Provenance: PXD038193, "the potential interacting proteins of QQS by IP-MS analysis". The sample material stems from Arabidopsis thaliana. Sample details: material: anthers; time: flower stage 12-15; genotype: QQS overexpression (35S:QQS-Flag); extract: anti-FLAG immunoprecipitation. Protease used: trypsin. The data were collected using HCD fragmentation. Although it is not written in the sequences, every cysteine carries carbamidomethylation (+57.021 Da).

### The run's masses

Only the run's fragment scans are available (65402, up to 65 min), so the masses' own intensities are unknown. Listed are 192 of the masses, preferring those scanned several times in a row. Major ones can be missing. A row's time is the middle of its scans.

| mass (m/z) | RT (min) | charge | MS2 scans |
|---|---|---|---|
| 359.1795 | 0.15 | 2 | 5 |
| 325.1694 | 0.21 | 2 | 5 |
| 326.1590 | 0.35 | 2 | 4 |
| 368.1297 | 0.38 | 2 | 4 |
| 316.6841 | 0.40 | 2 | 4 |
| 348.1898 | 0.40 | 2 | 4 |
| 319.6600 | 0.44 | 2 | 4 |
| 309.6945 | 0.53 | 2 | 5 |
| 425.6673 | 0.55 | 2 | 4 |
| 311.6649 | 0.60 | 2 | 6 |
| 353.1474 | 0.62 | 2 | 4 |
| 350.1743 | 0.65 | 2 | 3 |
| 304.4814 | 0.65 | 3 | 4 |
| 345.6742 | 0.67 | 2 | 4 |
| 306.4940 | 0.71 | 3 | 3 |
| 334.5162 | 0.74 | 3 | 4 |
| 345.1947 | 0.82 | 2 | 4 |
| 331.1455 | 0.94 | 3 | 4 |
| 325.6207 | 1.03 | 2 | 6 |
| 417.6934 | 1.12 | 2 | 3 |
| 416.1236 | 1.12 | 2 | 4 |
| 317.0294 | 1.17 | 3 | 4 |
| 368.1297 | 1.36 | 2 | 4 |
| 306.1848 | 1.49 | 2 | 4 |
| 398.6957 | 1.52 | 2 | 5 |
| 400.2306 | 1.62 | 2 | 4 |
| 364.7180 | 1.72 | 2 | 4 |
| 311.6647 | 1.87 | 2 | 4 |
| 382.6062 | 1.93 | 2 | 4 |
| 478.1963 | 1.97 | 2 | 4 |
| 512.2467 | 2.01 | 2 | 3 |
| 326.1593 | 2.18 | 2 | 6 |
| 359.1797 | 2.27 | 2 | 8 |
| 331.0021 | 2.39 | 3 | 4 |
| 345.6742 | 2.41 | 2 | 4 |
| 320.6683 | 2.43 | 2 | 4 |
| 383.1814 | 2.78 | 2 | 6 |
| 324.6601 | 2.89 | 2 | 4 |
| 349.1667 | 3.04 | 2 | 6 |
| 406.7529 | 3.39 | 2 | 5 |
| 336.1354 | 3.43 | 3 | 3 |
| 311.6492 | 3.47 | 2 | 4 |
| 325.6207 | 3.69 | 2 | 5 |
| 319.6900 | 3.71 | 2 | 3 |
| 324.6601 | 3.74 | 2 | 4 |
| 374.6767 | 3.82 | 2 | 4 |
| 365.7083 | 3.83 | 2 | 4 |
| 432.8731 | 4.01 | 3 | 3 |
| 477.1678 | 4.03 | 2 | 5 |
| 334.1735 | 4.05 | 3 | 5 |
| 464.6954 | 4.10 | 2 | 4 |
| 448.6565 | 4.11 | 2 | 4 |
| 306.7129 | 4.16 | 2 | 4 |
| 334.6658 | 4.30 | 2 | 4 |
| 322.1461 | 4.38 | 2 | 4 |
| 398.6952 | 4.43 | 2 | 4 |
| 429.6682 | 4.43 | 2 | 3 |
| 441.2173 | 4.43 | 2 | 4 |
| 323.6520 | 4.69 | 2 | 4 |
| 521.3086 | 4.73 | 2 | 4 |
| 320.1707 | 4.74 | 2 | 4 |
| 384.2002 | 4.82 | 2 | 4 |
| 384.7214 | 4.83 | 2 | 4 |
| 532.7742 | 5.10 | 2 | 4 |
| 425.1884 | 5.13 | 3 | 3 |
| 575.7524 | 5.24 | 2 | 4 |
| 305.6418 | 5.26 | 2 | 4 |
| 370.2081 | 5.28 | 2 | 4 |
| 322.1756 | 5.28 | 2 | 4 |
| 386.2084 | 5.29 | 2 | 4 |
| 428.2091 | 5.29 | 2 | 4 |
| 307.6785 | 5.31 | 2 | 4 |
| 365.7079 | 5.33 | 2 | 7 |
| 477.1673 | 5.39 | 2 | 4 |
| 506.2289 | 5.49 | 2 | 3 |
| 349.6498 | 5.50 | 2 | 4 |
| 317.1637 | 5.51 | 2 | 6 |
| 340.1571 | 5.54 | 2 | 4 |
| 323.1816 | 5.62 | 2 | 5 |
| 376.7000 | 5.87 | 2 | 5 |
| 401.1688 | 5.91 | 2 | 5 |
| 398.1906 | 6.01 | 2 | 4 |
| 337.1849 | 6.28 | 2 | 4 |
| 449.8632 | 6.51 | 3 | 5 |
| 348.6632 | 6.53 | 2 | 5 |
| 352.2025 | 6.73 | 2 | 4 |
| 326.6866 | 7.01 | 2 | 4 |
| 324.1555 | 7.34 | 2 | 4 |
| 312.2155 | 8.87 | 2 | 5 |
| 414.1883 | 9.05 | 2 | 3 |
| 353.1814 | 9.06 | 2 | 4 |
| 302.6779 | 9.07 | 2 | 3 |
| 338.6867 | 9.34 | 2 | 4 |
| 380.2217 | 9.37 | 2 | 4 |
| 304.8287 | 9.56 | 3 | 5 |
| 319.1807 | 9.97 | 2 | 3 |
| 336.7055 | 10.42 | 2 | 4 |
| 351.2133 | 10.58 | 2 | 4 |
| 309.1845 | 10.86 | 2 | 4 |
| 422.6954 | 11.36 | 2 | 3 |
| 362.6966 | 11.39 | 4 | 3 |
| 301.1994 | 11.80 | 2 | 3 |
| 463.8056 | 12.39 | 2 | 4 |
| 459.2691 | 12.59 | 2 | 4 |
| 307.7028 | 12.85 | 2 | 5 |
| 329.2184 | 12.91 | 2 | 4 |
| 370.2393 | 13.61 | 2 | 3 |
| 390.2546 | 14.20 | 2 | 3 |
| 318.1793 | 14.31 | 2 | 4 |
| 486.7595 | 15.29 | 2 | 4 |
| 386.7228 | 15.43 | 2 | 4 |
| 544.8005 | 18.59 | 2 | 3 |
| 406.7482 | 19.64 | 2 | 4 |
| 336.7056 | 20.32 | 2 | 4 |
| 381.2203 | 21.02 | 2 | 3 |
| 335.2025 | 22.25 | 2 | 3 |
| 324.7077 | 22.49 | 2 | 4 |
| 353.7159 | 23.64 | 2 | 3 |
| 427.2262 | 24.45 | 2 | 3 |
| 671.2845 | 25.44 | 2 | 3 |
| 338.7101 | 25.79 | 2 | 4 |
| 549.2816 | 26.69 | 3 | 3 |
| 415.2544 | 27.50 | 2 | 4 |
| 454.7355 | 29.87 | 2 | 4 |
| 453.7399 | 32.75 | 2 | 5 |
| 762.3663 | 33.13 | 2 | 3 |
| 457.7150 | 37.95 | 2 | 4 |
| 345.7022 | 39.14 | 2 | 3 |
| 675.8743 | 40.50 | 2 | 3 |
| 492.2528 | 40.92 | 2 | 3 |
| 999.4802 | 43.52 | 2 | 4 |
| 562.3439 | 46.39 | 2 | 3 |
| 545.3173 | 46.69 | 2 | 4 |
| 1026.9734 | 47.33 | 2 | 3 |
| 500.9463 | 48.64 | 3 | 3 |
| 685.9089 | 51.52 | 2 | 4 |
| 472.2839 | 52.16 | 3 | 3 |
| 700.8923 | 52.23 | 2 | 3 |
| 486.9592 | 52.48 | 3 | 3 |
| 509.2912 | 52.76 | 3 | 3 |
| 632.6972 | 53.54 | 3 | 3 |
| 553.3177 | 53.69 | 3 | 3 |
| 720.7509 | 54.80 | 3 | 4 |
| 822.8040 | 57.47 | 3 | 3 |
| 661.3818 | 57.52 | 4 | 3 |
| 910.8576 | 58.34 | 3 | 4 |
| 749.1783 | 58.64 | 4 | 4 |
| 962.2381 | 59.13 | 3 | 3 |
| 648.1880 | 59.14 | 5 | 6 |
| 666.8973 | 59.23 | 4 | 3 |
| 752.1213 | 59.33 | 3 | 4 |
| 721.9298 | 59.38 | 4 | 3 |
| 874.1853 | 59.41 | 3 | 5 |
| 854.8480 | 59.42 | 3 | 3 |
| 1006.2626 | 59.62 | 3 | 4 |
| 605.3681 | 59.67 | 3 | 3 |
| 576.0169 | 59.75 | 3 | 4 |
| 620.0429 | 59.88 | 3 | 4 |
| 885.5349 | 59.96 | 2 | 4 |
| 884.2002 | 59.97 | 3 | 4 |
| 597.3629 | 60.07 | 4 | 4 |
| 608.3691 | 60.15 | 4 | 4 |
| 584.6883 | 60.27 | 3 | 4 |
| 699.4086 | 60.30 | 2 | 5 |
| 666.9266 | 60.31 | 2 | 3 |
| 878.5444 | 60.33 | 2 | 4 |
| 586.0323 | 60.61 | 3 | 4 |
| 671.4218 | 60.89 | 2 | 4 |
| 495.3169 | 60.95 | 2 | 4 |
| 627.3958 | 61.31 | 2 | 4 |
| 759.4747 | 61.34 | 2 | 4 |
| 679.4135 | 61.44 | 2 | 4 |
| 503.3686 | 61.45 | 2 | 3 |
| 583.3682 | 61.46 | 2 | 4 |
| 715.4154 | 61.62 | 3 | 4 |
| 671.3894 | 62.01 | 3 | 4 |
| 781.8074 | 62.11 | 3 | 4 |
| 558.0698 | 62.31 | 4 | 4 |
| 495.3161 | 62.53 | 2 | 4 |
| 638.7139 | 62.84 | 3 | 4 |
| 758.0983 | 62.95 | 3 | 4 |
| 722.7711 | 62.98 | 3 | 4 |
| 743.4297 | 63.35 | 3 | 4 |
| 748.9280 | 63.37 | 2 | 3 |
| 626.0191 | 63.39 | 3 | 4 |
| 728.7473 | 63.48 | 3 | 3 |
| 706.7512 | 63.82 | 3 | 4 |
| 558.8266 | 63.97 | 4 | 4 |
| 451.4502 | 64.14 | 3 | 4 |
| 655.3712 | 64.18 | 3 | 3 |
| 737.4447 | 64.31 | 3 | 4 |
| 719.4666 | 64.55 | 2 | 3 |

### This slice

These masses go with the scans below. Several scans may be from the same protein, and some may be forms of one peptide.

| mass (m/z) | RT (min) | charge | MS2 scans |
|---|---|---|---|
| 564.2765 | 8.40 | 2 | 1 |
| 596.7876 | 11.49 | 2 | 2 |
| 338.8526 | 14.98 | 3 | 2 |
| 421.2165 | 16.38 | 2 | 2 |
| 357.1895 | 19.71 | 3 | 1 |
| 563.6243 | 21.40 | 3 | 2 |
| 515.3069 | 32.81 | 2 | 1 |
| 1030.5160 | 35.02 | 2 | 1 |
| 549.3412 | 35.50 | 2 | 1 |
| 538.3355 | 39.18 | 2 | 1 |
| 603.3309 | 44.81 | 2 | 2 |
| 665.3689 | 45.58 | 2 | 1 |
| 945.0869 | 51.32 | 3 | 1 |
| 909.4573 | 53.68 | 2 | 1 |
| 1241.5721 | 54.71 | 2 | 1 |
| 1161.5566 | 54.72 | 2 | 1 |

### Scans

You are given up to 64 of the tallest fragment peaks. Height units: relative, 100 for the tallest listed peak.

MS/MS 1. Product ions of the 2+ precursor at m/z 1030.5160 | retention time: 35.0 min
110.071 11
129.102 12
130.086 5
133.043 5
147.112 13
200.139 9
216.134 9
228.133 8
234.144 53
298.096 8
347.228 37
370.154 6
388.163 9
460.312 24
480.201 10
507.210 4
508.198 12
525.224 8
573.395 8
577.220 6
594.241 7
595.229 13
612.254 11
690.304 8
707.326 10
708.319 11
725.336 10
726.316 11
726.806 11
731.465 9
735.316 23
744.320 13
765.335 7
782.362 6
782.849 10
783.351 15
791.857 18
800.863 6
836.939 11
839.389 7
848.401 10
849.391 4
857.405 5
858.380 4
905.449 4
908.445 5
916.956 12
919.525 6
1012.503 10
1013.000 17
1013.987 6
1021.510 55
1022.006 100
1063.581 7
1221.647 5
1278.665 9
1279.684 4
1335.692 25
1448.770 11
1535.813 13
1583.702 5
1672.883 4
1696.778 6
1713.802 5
Possible peptides:
* QVCHSLGGGTGSGMGTLLISK	high
Fragment annotation: 110.071 = imm. H; 129.102 = y1-H2O; 130.086 = y1-NH3; 133.043 = imm. C(cam); 147.112 = y1; 200.139 = a2; 216.134 = y2-H2O; 228.133 = b2; 234.144 = y2; 298.096 = int CH; 347.228 = y3; 370.154 = b3-H2O; 388.163 = b3; 460.312 = y4; 507.210 = b4-H2O; 508.198 = b4-NH3; 525.224 = b4; 573.395 = y5; 594.241 = b5-H2O; 595.229 = b5-NH3; 612.254 = b5; 707.326 = b6-H2O; 708.319 = b6-NH3; 725.336 = b6; 731.465 = y7; 735.316 = b16-H2O(2+); 744.320 = b16(2+); 765.335 = b7-NH3; 782.362 = b7; 791.857 = b17-H2O(2+); 800.863 = b17(2+); 836.939 = y18(2+); 839.389 = b8; 848.401 = b18-H2O(2+); 857.405 = b18(2+); 908.445 = y19-NH3(2+); 916.956 = y19(2+); 919.525 = y9; 1021.510 = parent-H2O(2+); 1022.006 = parent-NH3(2+); 1063.581 = y11; 1221.647 = y13; 1278.665 = y14; 1335.692 = y15; 1448.770 = y16; 1535.813 = y17; 1583.702 = b17-NH3; 1696.778 = b18-NH3; 1713.802 = b18

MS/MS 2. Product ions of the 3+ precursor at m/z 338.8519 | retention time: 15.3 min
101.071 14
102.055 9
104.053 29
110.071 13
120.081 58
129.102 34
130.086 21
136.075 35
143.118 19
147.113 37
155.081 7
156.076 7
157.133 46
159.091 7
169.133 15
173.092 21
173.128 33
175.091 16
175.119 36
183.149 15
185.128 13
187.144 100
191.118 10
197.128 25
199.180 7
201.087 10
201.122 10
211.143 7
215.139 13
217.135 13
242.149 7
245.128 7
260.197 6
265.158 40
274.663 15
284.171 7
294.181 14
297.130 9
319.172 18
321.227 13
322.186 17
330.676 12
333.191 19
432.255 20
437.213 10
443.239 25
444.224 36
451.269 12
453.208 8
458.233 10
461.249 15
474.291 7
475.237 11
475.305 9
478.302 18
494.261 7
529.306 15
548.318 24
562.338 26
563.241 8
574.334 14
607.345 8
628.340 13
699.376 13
Possible peptides:
* ALMAGLSSHK	high
Fragment annotation: 104.053 = imm. M; 110.071 = imm. H; 129.102 = y1-H2O; 130.086 = y1-NH3; 147.113 = y1; 157.133 = a2; 185.128 = b2; 242.149 = int AGL; 284.171 = y2; 444.224 = b5; 458.233 = y4; 628.340 = y6; 699.376 = y7

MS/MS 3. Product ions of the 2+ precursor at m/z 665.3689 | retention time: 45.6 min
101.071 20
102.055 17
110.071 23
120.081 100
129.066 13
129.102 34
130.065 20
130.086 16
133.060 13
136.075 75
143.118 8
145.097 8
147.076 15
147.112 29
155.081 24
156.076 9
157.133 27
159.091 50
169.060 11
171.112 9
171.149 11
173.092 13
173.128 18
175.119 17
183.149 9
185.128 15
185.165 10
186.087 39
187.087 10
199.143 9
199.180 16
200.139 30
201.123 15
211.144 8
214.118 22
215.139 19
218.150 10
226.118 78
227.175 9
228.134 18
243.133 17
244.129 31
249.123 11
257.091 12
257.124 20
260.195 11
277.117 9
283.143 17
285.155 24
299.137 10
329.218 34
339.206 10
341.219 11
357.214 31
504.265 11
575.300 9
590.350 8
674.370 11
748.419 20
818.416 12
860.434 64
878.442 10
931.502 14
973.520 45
Possible peptides:
* ATAIIGEVADELK	high
Fragment annotation: 102.055 = imm. E; 129.102 = y1-H2O; 130.086 = y1-NH3; 145.097 = a2; 147.112 = y1; 155.081 = b2-H2O; 173.092 = b2; 226.118 = b3-H2O; 244.129 = b3; 260.195 = y2; 329.218 = a4; 339.206 = b4-H2O; 357.214 = b4; 504.265 = y4; 575.300 = y5; 674.370 = y6; 860.434 = y8; 973.520 = y9

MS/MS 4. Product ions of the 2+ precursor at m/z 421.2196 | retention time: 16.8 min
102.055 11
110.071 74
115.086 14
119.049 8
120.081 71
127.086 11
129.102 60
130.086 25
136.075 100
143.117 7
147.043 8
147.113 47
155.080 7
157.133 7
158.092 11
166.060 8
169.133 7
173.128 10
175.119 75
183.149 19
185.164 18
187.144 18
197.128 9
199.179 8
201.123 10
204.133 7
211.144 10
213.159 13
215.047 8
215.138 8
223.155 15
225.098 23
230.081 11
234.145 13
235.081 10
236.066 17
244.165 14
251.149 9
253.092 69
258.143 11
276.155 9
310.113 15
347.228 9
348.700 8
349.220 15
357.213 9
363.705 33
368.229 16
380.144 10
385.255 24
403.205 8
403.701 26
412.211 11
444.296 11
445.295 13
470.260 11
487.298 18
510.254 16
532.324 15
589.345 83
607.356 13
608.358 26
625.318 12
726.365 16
Possible peptides:
* DHGFPLR	low
* DHGFPIR	low
Leucine and isoleucine cannot be told apart here.
Fragment annotation under the best match: 110.071 = imm. H; 120.081 = imm. F; 158.092 = y1-NH3; 175.119 = y1; 183.149 = int PL-CO; 211.144 = int PL; 225.098 = a2; 235.081 = b2-H2O; 253.092 = b2; 310.113 = b3; 363.705 = y6(2+); 368.229 = y3-NH3; 385.255 = y3; 412.211 = parent-H2O(2+); 532.324 = y4; 589.345 = y5

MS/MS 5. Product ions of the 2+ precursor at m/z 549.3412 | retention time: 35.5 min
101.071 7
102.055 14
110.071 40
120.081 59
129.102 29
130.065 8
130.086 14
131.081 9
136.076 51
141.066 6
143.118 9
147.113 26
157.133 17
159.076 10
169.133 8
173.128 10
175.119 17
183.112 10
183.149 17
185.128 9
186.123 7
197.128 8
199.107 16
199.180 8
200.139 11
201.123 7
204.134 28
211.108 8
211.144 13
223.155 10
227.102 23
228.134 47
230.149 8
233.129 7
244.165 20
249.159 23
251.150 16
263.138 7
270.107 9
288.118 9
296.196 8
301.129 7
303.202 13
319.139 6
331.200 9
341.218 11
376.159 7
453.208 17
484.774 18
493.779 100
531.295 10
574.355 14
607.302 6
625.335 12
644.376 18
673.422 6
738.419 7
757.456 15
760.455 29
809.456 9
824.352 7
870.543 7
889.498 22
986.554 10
Possible peptides:
* LNILINNVGK	fairly high
Fragment annotation: 129.102 = y1-H2O; 130.086 = y1-NH3; 147.113 = y1; 186.123 = y2-H2O; 200.139 = a2; 204.134 = y2; 211.108 = b2-NH3; 228.134 = b2; 303.202 = y3; 341.218 = b3; 644.376 = y6; 757.456 = y7; 870.543 = y8

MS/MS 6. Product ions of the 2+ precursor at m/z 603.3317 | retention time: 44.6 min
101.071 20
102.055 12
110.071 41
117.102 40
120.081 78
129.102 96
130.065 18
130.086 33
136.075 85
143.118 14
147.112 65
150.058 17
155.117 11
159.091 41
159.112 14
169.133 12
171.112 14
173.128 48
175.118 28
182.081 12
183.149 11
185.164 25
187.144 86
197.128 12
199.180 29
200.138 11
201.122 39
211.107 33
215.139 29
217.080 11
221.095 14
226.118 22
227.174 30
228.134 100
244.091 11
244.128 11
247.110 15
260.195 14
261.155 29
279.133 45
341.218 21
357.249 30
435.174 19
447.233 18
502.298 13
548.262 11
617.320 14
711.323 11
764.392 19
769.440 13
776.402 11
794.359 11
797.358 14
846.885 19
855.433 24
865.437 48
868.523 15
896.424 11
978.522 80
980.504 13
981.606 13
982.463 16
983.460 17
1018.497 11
Possible peptides:
* VQLTFDDVIR	high
Fragment annotation: 101.071 = imm. Q; 120.081 = imm. F; 175.118 = y1; 200.138 = a2; 211.107 = b2-NH3; 228.134 = b2; 341.218 = b3; 502.298 = y4; 617.320 = y5; 764.392 = y6; 865.437 = y7; 978.522 = y8

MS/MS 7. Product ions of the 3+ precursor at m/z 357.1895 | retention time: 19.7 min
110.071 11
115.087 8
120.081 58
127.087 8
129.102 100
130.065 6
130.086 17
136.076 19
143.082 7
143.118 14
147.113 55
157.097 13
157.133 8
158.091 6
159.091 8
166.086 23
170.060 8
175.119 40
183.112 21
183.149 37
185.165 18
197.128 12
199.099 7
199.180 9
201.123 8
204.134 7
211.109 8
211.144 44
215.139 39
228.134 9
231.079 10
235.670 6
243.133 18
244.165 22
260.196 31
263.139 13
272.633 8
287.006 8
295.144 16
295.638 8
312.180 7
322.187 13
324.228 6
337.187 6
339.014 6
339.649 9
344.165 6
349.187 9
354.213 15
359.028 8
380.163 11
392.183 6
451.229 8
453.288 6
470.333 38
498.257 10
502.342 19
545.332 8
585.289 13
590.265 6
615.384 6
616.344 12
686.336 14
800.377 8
Possible peptides:
* GVLNTSWHR	high
Fragment annotation: 110.071 = imm. H; 129.102 = a2; 157.097 = b2; 158.091 = y1-NH3; 159.091 = imm. W; 175.119 = y1; 312.180 = y2; 392.183 = y6-NH3(2+); 498.257 = y3; 585.289 = y4; 686.336 = y5; 800.377 = y6

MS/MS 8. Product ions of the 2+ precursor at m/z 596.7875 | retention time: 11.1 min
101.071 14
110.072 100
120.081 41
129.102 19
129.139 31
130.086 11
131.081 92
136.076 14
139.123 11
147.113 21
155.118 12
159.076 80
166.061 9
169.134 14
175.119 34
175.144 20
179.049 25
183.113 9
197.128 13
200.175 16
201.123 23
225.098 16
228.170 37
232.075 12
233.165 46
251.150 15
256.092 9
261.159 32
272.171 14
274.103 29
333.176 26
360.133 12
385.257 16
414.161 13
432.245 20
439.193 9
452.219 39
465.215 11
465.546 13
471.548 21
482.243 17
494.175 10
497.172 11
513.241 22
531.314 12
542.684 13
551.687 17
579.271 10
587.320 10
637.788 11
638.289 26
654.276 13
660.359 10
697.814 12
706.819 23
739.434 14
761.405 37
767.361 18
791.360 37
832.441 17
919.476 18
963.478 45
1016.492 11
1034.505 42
Possible peptides:
* SADSATEVVGEK	high
Fragment annotation: 129.102 = y1-H2O; 130.086 = y1-NH3; 131.081 = a2; 147.113 = y1; 159.076 = b2; 256.092 = b3-H2O; 274.103 = b3; 333.176 = y3; 414.161 = b5-H2O; 432.245 = y4; 531.314 = y5; 660.359 = y6; 761.405 = y7; 832.441 = y8; 919.476 = y9; 1016.492 = y10-H2O; 1034.505 = y10

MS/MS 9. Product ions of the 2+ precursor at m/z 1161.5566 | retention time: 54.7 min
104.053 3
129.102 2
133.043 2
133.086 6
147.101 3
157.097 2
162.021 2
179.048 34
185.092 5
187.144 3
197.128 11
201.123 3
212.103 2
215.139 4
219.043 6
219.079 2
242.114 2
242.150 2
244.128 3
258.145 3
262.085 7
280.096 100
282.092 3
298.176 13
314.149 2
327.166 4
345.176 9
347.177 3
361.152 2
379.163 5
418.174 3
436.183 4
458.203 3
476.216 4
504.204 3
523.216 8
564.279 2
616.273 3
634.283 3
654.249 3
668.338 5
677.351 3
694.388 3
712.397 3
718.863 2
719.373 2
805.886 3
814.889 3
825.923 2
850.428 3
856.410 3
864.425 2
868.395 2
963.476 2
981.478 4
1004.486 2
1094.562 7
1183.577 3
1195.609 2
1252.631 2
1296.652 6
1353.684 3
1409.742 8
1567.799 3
Possible peptides:
* LTTPSFGDLNHLISATMSGVTC	high
Fragment annotation: 104.053 = imm. M; 129.102 = int GV-CO; 133.043 = imm. C(cam); 157.097 = int GV; 179.048 = y1; 185.092 = int PS; 187.144 = a2; 197.128 = b2-H2O; 201.123 = int IS; 215.139 = b2; 219.079 = int MS; 244.128 = int SGV; 258.145 = int GVT; 262.085 = y2-H2O; 280.096 = y2; 298.176 = b3-H2O; 345.176 = int SGVT; 361.152 = y3-H2O; 379.163 = y3; 418.174 = y4-H2O; 436.183 = y4; 504.204 = int PSFGD; 523.216 = y5; 654.249 = y6; 825.923 = b16-H2O(2+); 963.476 = b19-H2O(2+); 1183.577 = b11; 1296.652 = b12; 1409.742 = b13; 1567.799 = b15

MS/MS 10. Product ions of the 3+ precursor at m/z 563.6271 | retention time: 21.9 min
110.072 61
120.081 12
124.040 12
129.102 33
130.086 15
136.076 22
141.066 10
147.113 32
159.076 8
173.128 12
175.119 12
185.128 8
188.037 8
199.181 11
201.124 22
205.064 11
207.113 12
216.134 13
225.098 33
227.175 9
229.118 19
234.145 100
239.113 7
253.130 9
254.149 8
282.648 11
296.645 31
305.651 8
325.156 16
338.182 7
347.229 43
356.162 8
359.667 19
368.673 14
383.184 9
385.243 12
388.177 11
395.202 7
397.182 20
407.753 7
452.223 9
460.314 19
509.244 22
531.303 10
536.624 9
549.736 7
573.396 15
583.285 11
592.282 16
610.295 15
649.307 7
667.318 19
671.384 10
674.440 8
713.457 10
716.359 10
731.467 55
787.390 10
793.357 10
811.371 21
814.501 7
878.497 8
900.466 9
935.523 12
Against scan 1, this peptide measures about 371.16 Da lighter. The peaks in common include scan 1's y1, y2, y3, y4, y5 and y7.
Possible peptides:
* HSLGGGTGSGM(+15.99)GTLLISK	high
Fragment annotation: 110.072 = imm. H; 129.102 = y1-H2O; 130.086 = y1-NH3; 141.066 = int GT-H2O; 147.113 = y1; 159.076 = int GT; 173.128 = int SL-CO; 199.181 = int LL-CO; 201.124 = int SL; 205.064 = int GM(+15.99); 216.134 = y2-H2O; 225.098 = b2; 227.175 = int LL; 234.145 = y2; 296.645 = b7-H2O(2+); 305.651 = b7(2+); 325.156 = b8-H2O(2+); 338.182 = b3; 347.229 = y3; 368.673 = b9-H2O(2+); 385.243 = int GTLL; 395.202 = b4; 397.182 = b10-H2O(2+); 452.223 = b5; 460.314 = y4; 509.244 = b6; 549.736 = b13-H2O(2+); 573.396 = y5; 592.282 = b7-H2O; 610.295 = b7; 649.307 = b8-H2O; 667.318 = b8; 674.440 = y6; 713.457 = y7-H2O; 731.467 = y7; 793.357 = b10-H2O; 811.371 = b10; 814.501 = y8-CH4SO; 878.497 = y8; 935.523 = y9

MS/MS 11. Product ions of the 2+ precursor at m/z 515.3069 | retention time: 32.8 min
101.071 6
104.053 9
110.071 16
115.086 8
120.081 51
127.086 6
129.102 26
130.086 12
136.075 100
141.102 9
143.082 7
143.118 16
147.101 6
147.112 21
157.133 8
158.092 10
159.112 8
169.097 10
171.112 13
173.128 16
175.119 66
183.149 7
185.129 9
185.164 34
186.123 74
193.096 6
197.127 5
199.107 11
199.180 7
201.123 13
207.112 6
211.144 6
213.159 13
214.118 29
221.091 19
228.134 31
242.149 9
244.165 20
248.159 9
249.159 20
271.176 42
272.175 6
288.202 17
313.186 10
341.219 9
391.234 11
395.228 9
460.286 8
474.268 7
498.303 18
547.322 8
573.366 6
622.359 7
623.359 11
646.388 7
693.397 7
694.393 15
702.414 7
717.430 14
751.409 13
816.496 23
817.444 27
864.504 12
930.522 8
Possible peptides:
* NVVAVGVFPK	fairly high
Fragment annotation: 120.081 = imm. F; 129.102 = y1-H2O; 130.086 = y1-NH3; 147.112 = y1; 186.123 = a2; 214.118 = b2; 228.134 = int AVG; 244.165 = y2; 313.186 = b3; 391.234 = y3; 547.322 = y5; 622.359 = b7-NH3; 646.388 = y6; 717.430 = y7; 816.496 = y8

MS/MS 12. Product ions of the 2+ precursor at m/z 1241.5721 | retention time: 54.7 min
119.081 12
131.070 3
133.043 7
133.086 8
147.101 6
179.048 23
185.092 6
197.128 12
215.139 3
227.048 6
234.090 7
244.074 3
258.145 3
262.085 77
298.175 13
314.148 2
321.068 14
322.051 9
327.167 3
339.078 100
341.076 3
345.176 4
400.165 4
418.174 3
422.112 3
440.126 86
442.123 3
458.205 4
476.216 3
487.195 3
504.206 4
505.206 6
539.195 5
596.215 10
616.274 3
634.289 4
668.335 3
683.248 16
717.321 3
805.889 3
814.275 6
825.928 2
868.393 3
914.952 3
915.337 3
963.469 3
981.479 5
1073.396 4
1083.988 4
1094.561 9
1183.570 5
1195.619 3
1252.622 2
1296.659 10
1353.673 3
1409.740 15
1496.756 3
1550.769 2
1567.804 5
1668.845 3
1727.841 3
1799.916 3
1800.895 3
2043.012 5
Relative to scan 9, this peptide measures about 160.03 Da heavier. Recurring here: that scan's b2, b11, b12, b13, b15 and y1. Shifted by that mass: scan 9's y2 to 440.126 (y3 here), y3 to 539.195 (y4 here), y4 to 596.215 (y5 here), y5 to 683.248 (y6 here).
Possible peptides:
* LTTPSFGDLNHLISATMSGVTCC	high
Fragment annotation: 133.043 = imm. C(cam); 179.048 = y1; 185.092 = int PS; 197.128 = b2-H2O; 215.139 = b2; 234.090 = int TC-CO; 244.074 = int TC-H2O; 258.145 = int GVT; 262.085 = int TC; 298.175 = b3-H2O; 321.068 = y2-H2O; 339.078 = y2; 345.176 = int SGVT; 418.174 = int GVTC; 422.112 = y3-H2O; 440.126 = y3; 504.206 = int PSFGD; 539.195 = y4; 596.215 = y5; 683.248 = y6; 825.928 = b16-H2O(2+); 915.337 = y8; 963.469 = b19-H2O(2+); 1073.396 = y10; 1083.988 = y20(2+); 1183.570 = b11; 1296.659 = b12; 1409.740 = b13; 1496.756 = b14; 1550.769 = b15-NH3; 1567.804 = b15; 1668.845 = b16; 1799.916 = b17; 2043.012 = b20

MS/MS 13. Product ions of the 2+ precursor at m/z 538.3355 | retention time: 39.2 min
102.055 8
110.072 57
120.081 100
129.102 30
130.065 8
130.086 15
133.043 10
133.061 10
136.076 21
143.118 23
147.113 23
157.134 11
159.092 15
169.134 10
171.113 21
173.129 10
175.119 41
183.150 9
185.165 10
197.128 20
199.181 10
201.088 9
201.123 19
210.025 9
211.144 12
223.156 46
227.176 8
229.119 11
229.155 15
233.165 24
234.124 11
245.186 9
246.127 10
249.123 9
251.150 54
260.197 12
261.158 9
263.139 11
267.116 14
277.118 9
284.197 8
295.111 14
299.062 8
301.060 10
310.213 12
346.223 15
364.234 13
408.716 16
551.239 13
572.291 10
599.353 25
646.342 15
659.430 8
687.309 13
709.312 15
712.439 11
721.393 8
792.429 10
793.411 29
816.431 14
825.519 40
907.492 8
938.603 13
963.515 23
Possible peptides:
* HLLLLTHTK	medium
* HLLLPVIDR	very low
The fragments do not clearly separate these candidates.
Fragment annotation under the best match: 110.072 = imm. H; 129.102 = y1-H2O; 130.086 = y1-NH3; 147.113 = y1; 223.156 = a2; 251.150 = b2; 364.234 = b3; 599.353 = y5; 712.439 = y6; 825.519 = y7; 938.603 = y8

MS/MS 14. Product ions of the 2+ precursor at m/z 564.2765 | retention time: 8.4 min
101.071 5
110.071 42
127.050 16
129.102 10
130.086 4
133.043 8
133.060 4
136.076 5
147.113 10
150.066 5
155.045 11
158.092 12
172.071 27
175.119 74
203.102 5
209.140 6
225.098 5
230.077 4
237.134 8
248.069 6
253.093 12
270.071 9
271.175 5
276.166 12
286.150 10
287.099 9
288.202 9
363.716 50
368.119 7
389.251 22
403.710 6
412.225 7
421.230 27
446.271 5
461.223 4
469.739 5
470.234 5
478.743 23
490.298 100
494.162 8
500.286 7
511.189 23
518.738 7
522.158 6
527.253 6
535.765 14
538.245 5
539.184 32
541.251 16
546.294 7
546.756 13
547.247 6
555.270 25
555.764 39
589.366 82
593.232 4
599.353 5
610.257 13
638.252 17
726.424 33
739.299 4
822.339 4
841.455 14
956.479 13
Possible peptides:
* GNDDHVTTIR	high
Fragment annotation: 110.071 = imm. H; 155.045 = b2-NH3; 158.092 = y1-NH3; 172.071 = b2; 175.119 = y1; 203.102 = int TT; 209.140 = int HV-CO; 225.098 = int DH-CO; 230.077 = int ND; 237.134 = int HV; 253.093 = int DH; 270.071 = b3-NH3; 271.175 = y2-NH3; 287.099 = b3; 288.202 = y2; 363.716 = y6(2+); 368.119 = int DDH; 389.251 = y3; 412.225 = y7-H2O(2+); 421.230 = y7(2+); 469.739 = y8-H2O(2+); 470.234 = y8-NH3(2+); 478.743 = y8(2+); 490.298 = y4; 511.189 = a5; 522.158 = b5-NH3; 527.253 = y9-NH3(2+); 535.765 = y9(2+); 539.184 = b5; 555.270 = parent-H2O(2+); 555.764 = parent-NH3(2+); 589.366 = y5; 610.257 = a6; 638.252 = b6; 726.424 = y6; 739.299 = b7; 822.339 = b8-H2O; 841.455 = y7; 956.479 = y8

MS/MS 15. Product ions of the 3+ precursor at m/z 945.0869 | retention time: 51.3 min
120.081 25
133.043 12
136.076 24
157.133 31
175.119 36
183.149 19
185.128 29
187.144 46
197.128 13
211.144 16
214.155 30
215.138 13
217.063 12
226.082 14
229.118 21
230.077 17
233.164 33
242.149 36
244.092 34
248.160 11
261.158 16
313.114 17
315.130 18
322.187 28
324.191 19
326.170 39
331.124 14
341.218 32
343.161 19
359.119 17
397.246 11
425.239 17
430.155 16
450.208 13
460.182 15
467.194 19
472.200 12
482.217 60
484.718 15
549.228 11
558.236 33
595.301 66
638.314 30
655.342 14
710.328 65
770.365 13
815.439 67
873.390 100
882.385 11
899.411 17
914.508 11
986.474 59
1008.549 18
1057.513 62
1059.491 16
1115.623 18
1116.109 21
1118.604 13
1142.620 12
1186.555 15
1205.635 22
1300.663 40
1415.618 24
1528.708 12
Possible peptides:
* QLVENADECM(+15.99)VLDNEALYDICFR	high
Fragment annotation: 120.081 = imm. F; 133.043 = imm. C(cam); 136.076 = imm. Y; 157.133 = int AL-CO; 175.119 = y1; 185.128 = int AL; 214.155 = a2; 226.082 = int EN-H2O; 229.118 = int VE; 230.077 = int DN; 242.149 = b2; 244.092 = int EN; 315.130 = int ENA; 322.187 = y2; 324.191 = b3-NH3; 341.218 = b3; 343.161 = int VEN; 359.119 = int DNE; 430.155 = int ENAD; 472.200 = int LDNE; 482.217 = y3; 595.301 = y4; 638.314 = b6-NH3; 655.342 = b6; 710.328 = y5; 770.365 = b7; 873.390 = y6; 882.385 = b8-NH3; 899.411 = b8; 986.474 = y7; 1057.513 = y8; 1186.555 = y9; 1415.618 = y11; 1528.708 = y12

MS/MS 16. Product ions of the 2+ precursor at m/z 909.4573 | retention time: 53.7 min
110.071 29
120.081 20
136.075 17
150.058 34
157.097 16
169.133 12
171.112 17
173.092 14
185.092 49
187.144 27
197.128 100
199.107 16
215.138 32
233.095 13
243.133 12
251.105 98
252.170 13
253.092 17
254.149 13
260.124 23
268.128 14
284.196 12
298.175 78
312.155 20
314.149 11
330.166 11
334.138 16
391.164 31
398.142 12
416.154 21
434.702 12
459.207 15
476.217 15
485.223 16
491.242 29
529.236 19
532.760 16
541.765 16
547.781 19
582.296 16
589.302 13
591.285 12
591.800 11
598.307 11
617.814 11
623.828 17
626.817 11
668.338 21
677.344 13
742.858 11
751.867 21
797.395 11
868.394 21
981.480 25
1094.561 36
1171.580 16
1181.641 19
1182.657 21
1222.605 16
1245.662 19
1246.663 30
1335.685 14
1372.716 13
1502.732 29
Relative to scan 12, the neutral mass is about 664.23 Da lighter. Shared peaks include scan 12's b2. Moved by the same mass, divided by the ion's charge: that scan's y8 to 251.105 (y2 here), y20(2+) to 751.867 (y14(2+) here).
Possible peptides:
* LTTPSFGDLNHLISATM	medium
Fragment annotation: 110.071 = imm. H; 120.081 = imm. F; 150.058 = y1; 187.144 = a2; 197.128 = b2-H2O; 215.138 = b2; 233.095 = y2-H2O; 251.105 = y2; 260.124 = int SAT; 298.175 = b3-H2O; 391.164 = y4-H2O; 742.858 = y14-H2O(2+); 751.867 = y14(2+); 1171.580 = y11; 1502.732 = y14

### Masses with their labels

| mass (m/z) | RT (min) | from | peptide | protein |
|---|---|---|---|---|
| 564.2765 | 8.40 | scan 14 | GNDDHVTTIR | GRF4 |
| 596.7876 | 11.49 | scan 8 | SADSATEVVGEK | PDIL1-2 |
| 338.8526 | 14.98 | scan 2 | ALMAGLSSHK | T10O24.12 (Q9XIK2) |
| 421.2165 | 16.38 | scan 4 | DHGFPLR (I or L uncertain) | SOX |
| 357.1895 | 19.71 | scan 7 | GVLNTSWHR | SOX |
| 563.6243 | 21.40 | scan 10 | HSLGGGTGSGM(+15.99)GTLLISK | TUBB3 (or a close relative) |
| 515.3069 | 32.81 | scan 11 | NVVAVGVFPK | PDIL1-2 |
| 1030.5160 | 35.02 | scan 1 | QVCHSLGGGTGSGMGTLLISK | TUBB3 (or a close relative) |
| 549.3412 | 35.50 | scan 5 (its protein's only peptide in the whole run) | LNILINNVGK | At1g07450 (rests on one peptide) |
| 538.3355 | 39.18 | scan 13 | HLLLLTHTK (uncertain) | - |
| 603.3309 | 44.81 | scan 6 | VQLTFDDVIR | JAL5 |
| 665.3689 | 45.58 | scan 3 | ATAIIGEVADELK | UspA domain-containing protein (A0A178UCV0) |
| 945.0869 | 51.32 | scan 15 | QLVENADECM(+15.99)VLDNEALYDICFR | TUBB3 (or a close relative) |
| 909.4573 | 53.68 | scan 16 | LTTPSFGDLNHLISATM (uncertain) | TUBB3 (or a close relative), if the peptide is right |
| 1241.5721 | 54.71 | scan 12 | LTTPSFGDLNHLISATMSGVTCC | TUBB3 (or a close relative) |
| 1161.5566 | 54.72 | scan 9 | LTTPSFGDLNHLISATMSGVTC | TUBB3 (or a close relative) |

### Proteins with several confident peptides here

- Scans 1, 9, 10, 12 and 15: 5 peptides of Tubulin beta-3 chain (TUBB3, Q9ASR0). These scans cover residues 134-154, 191-213 and 217-239 of its 450 residues. Each could also come from a close relative. Scan 16 may belong here too.
- Scans 4 and 7: 2 peptides of Sulfite oxidase (SOX, Q9S850). These scans cover residues 201-207 and 375-383 of its 393 residues.
- Scans 8 and 11: 2 peptides of Protein disulfide isomerase-like 1-2 (PDIL1-2, Q9SRG3). These scans cover residues 148-169 of its 508 residues.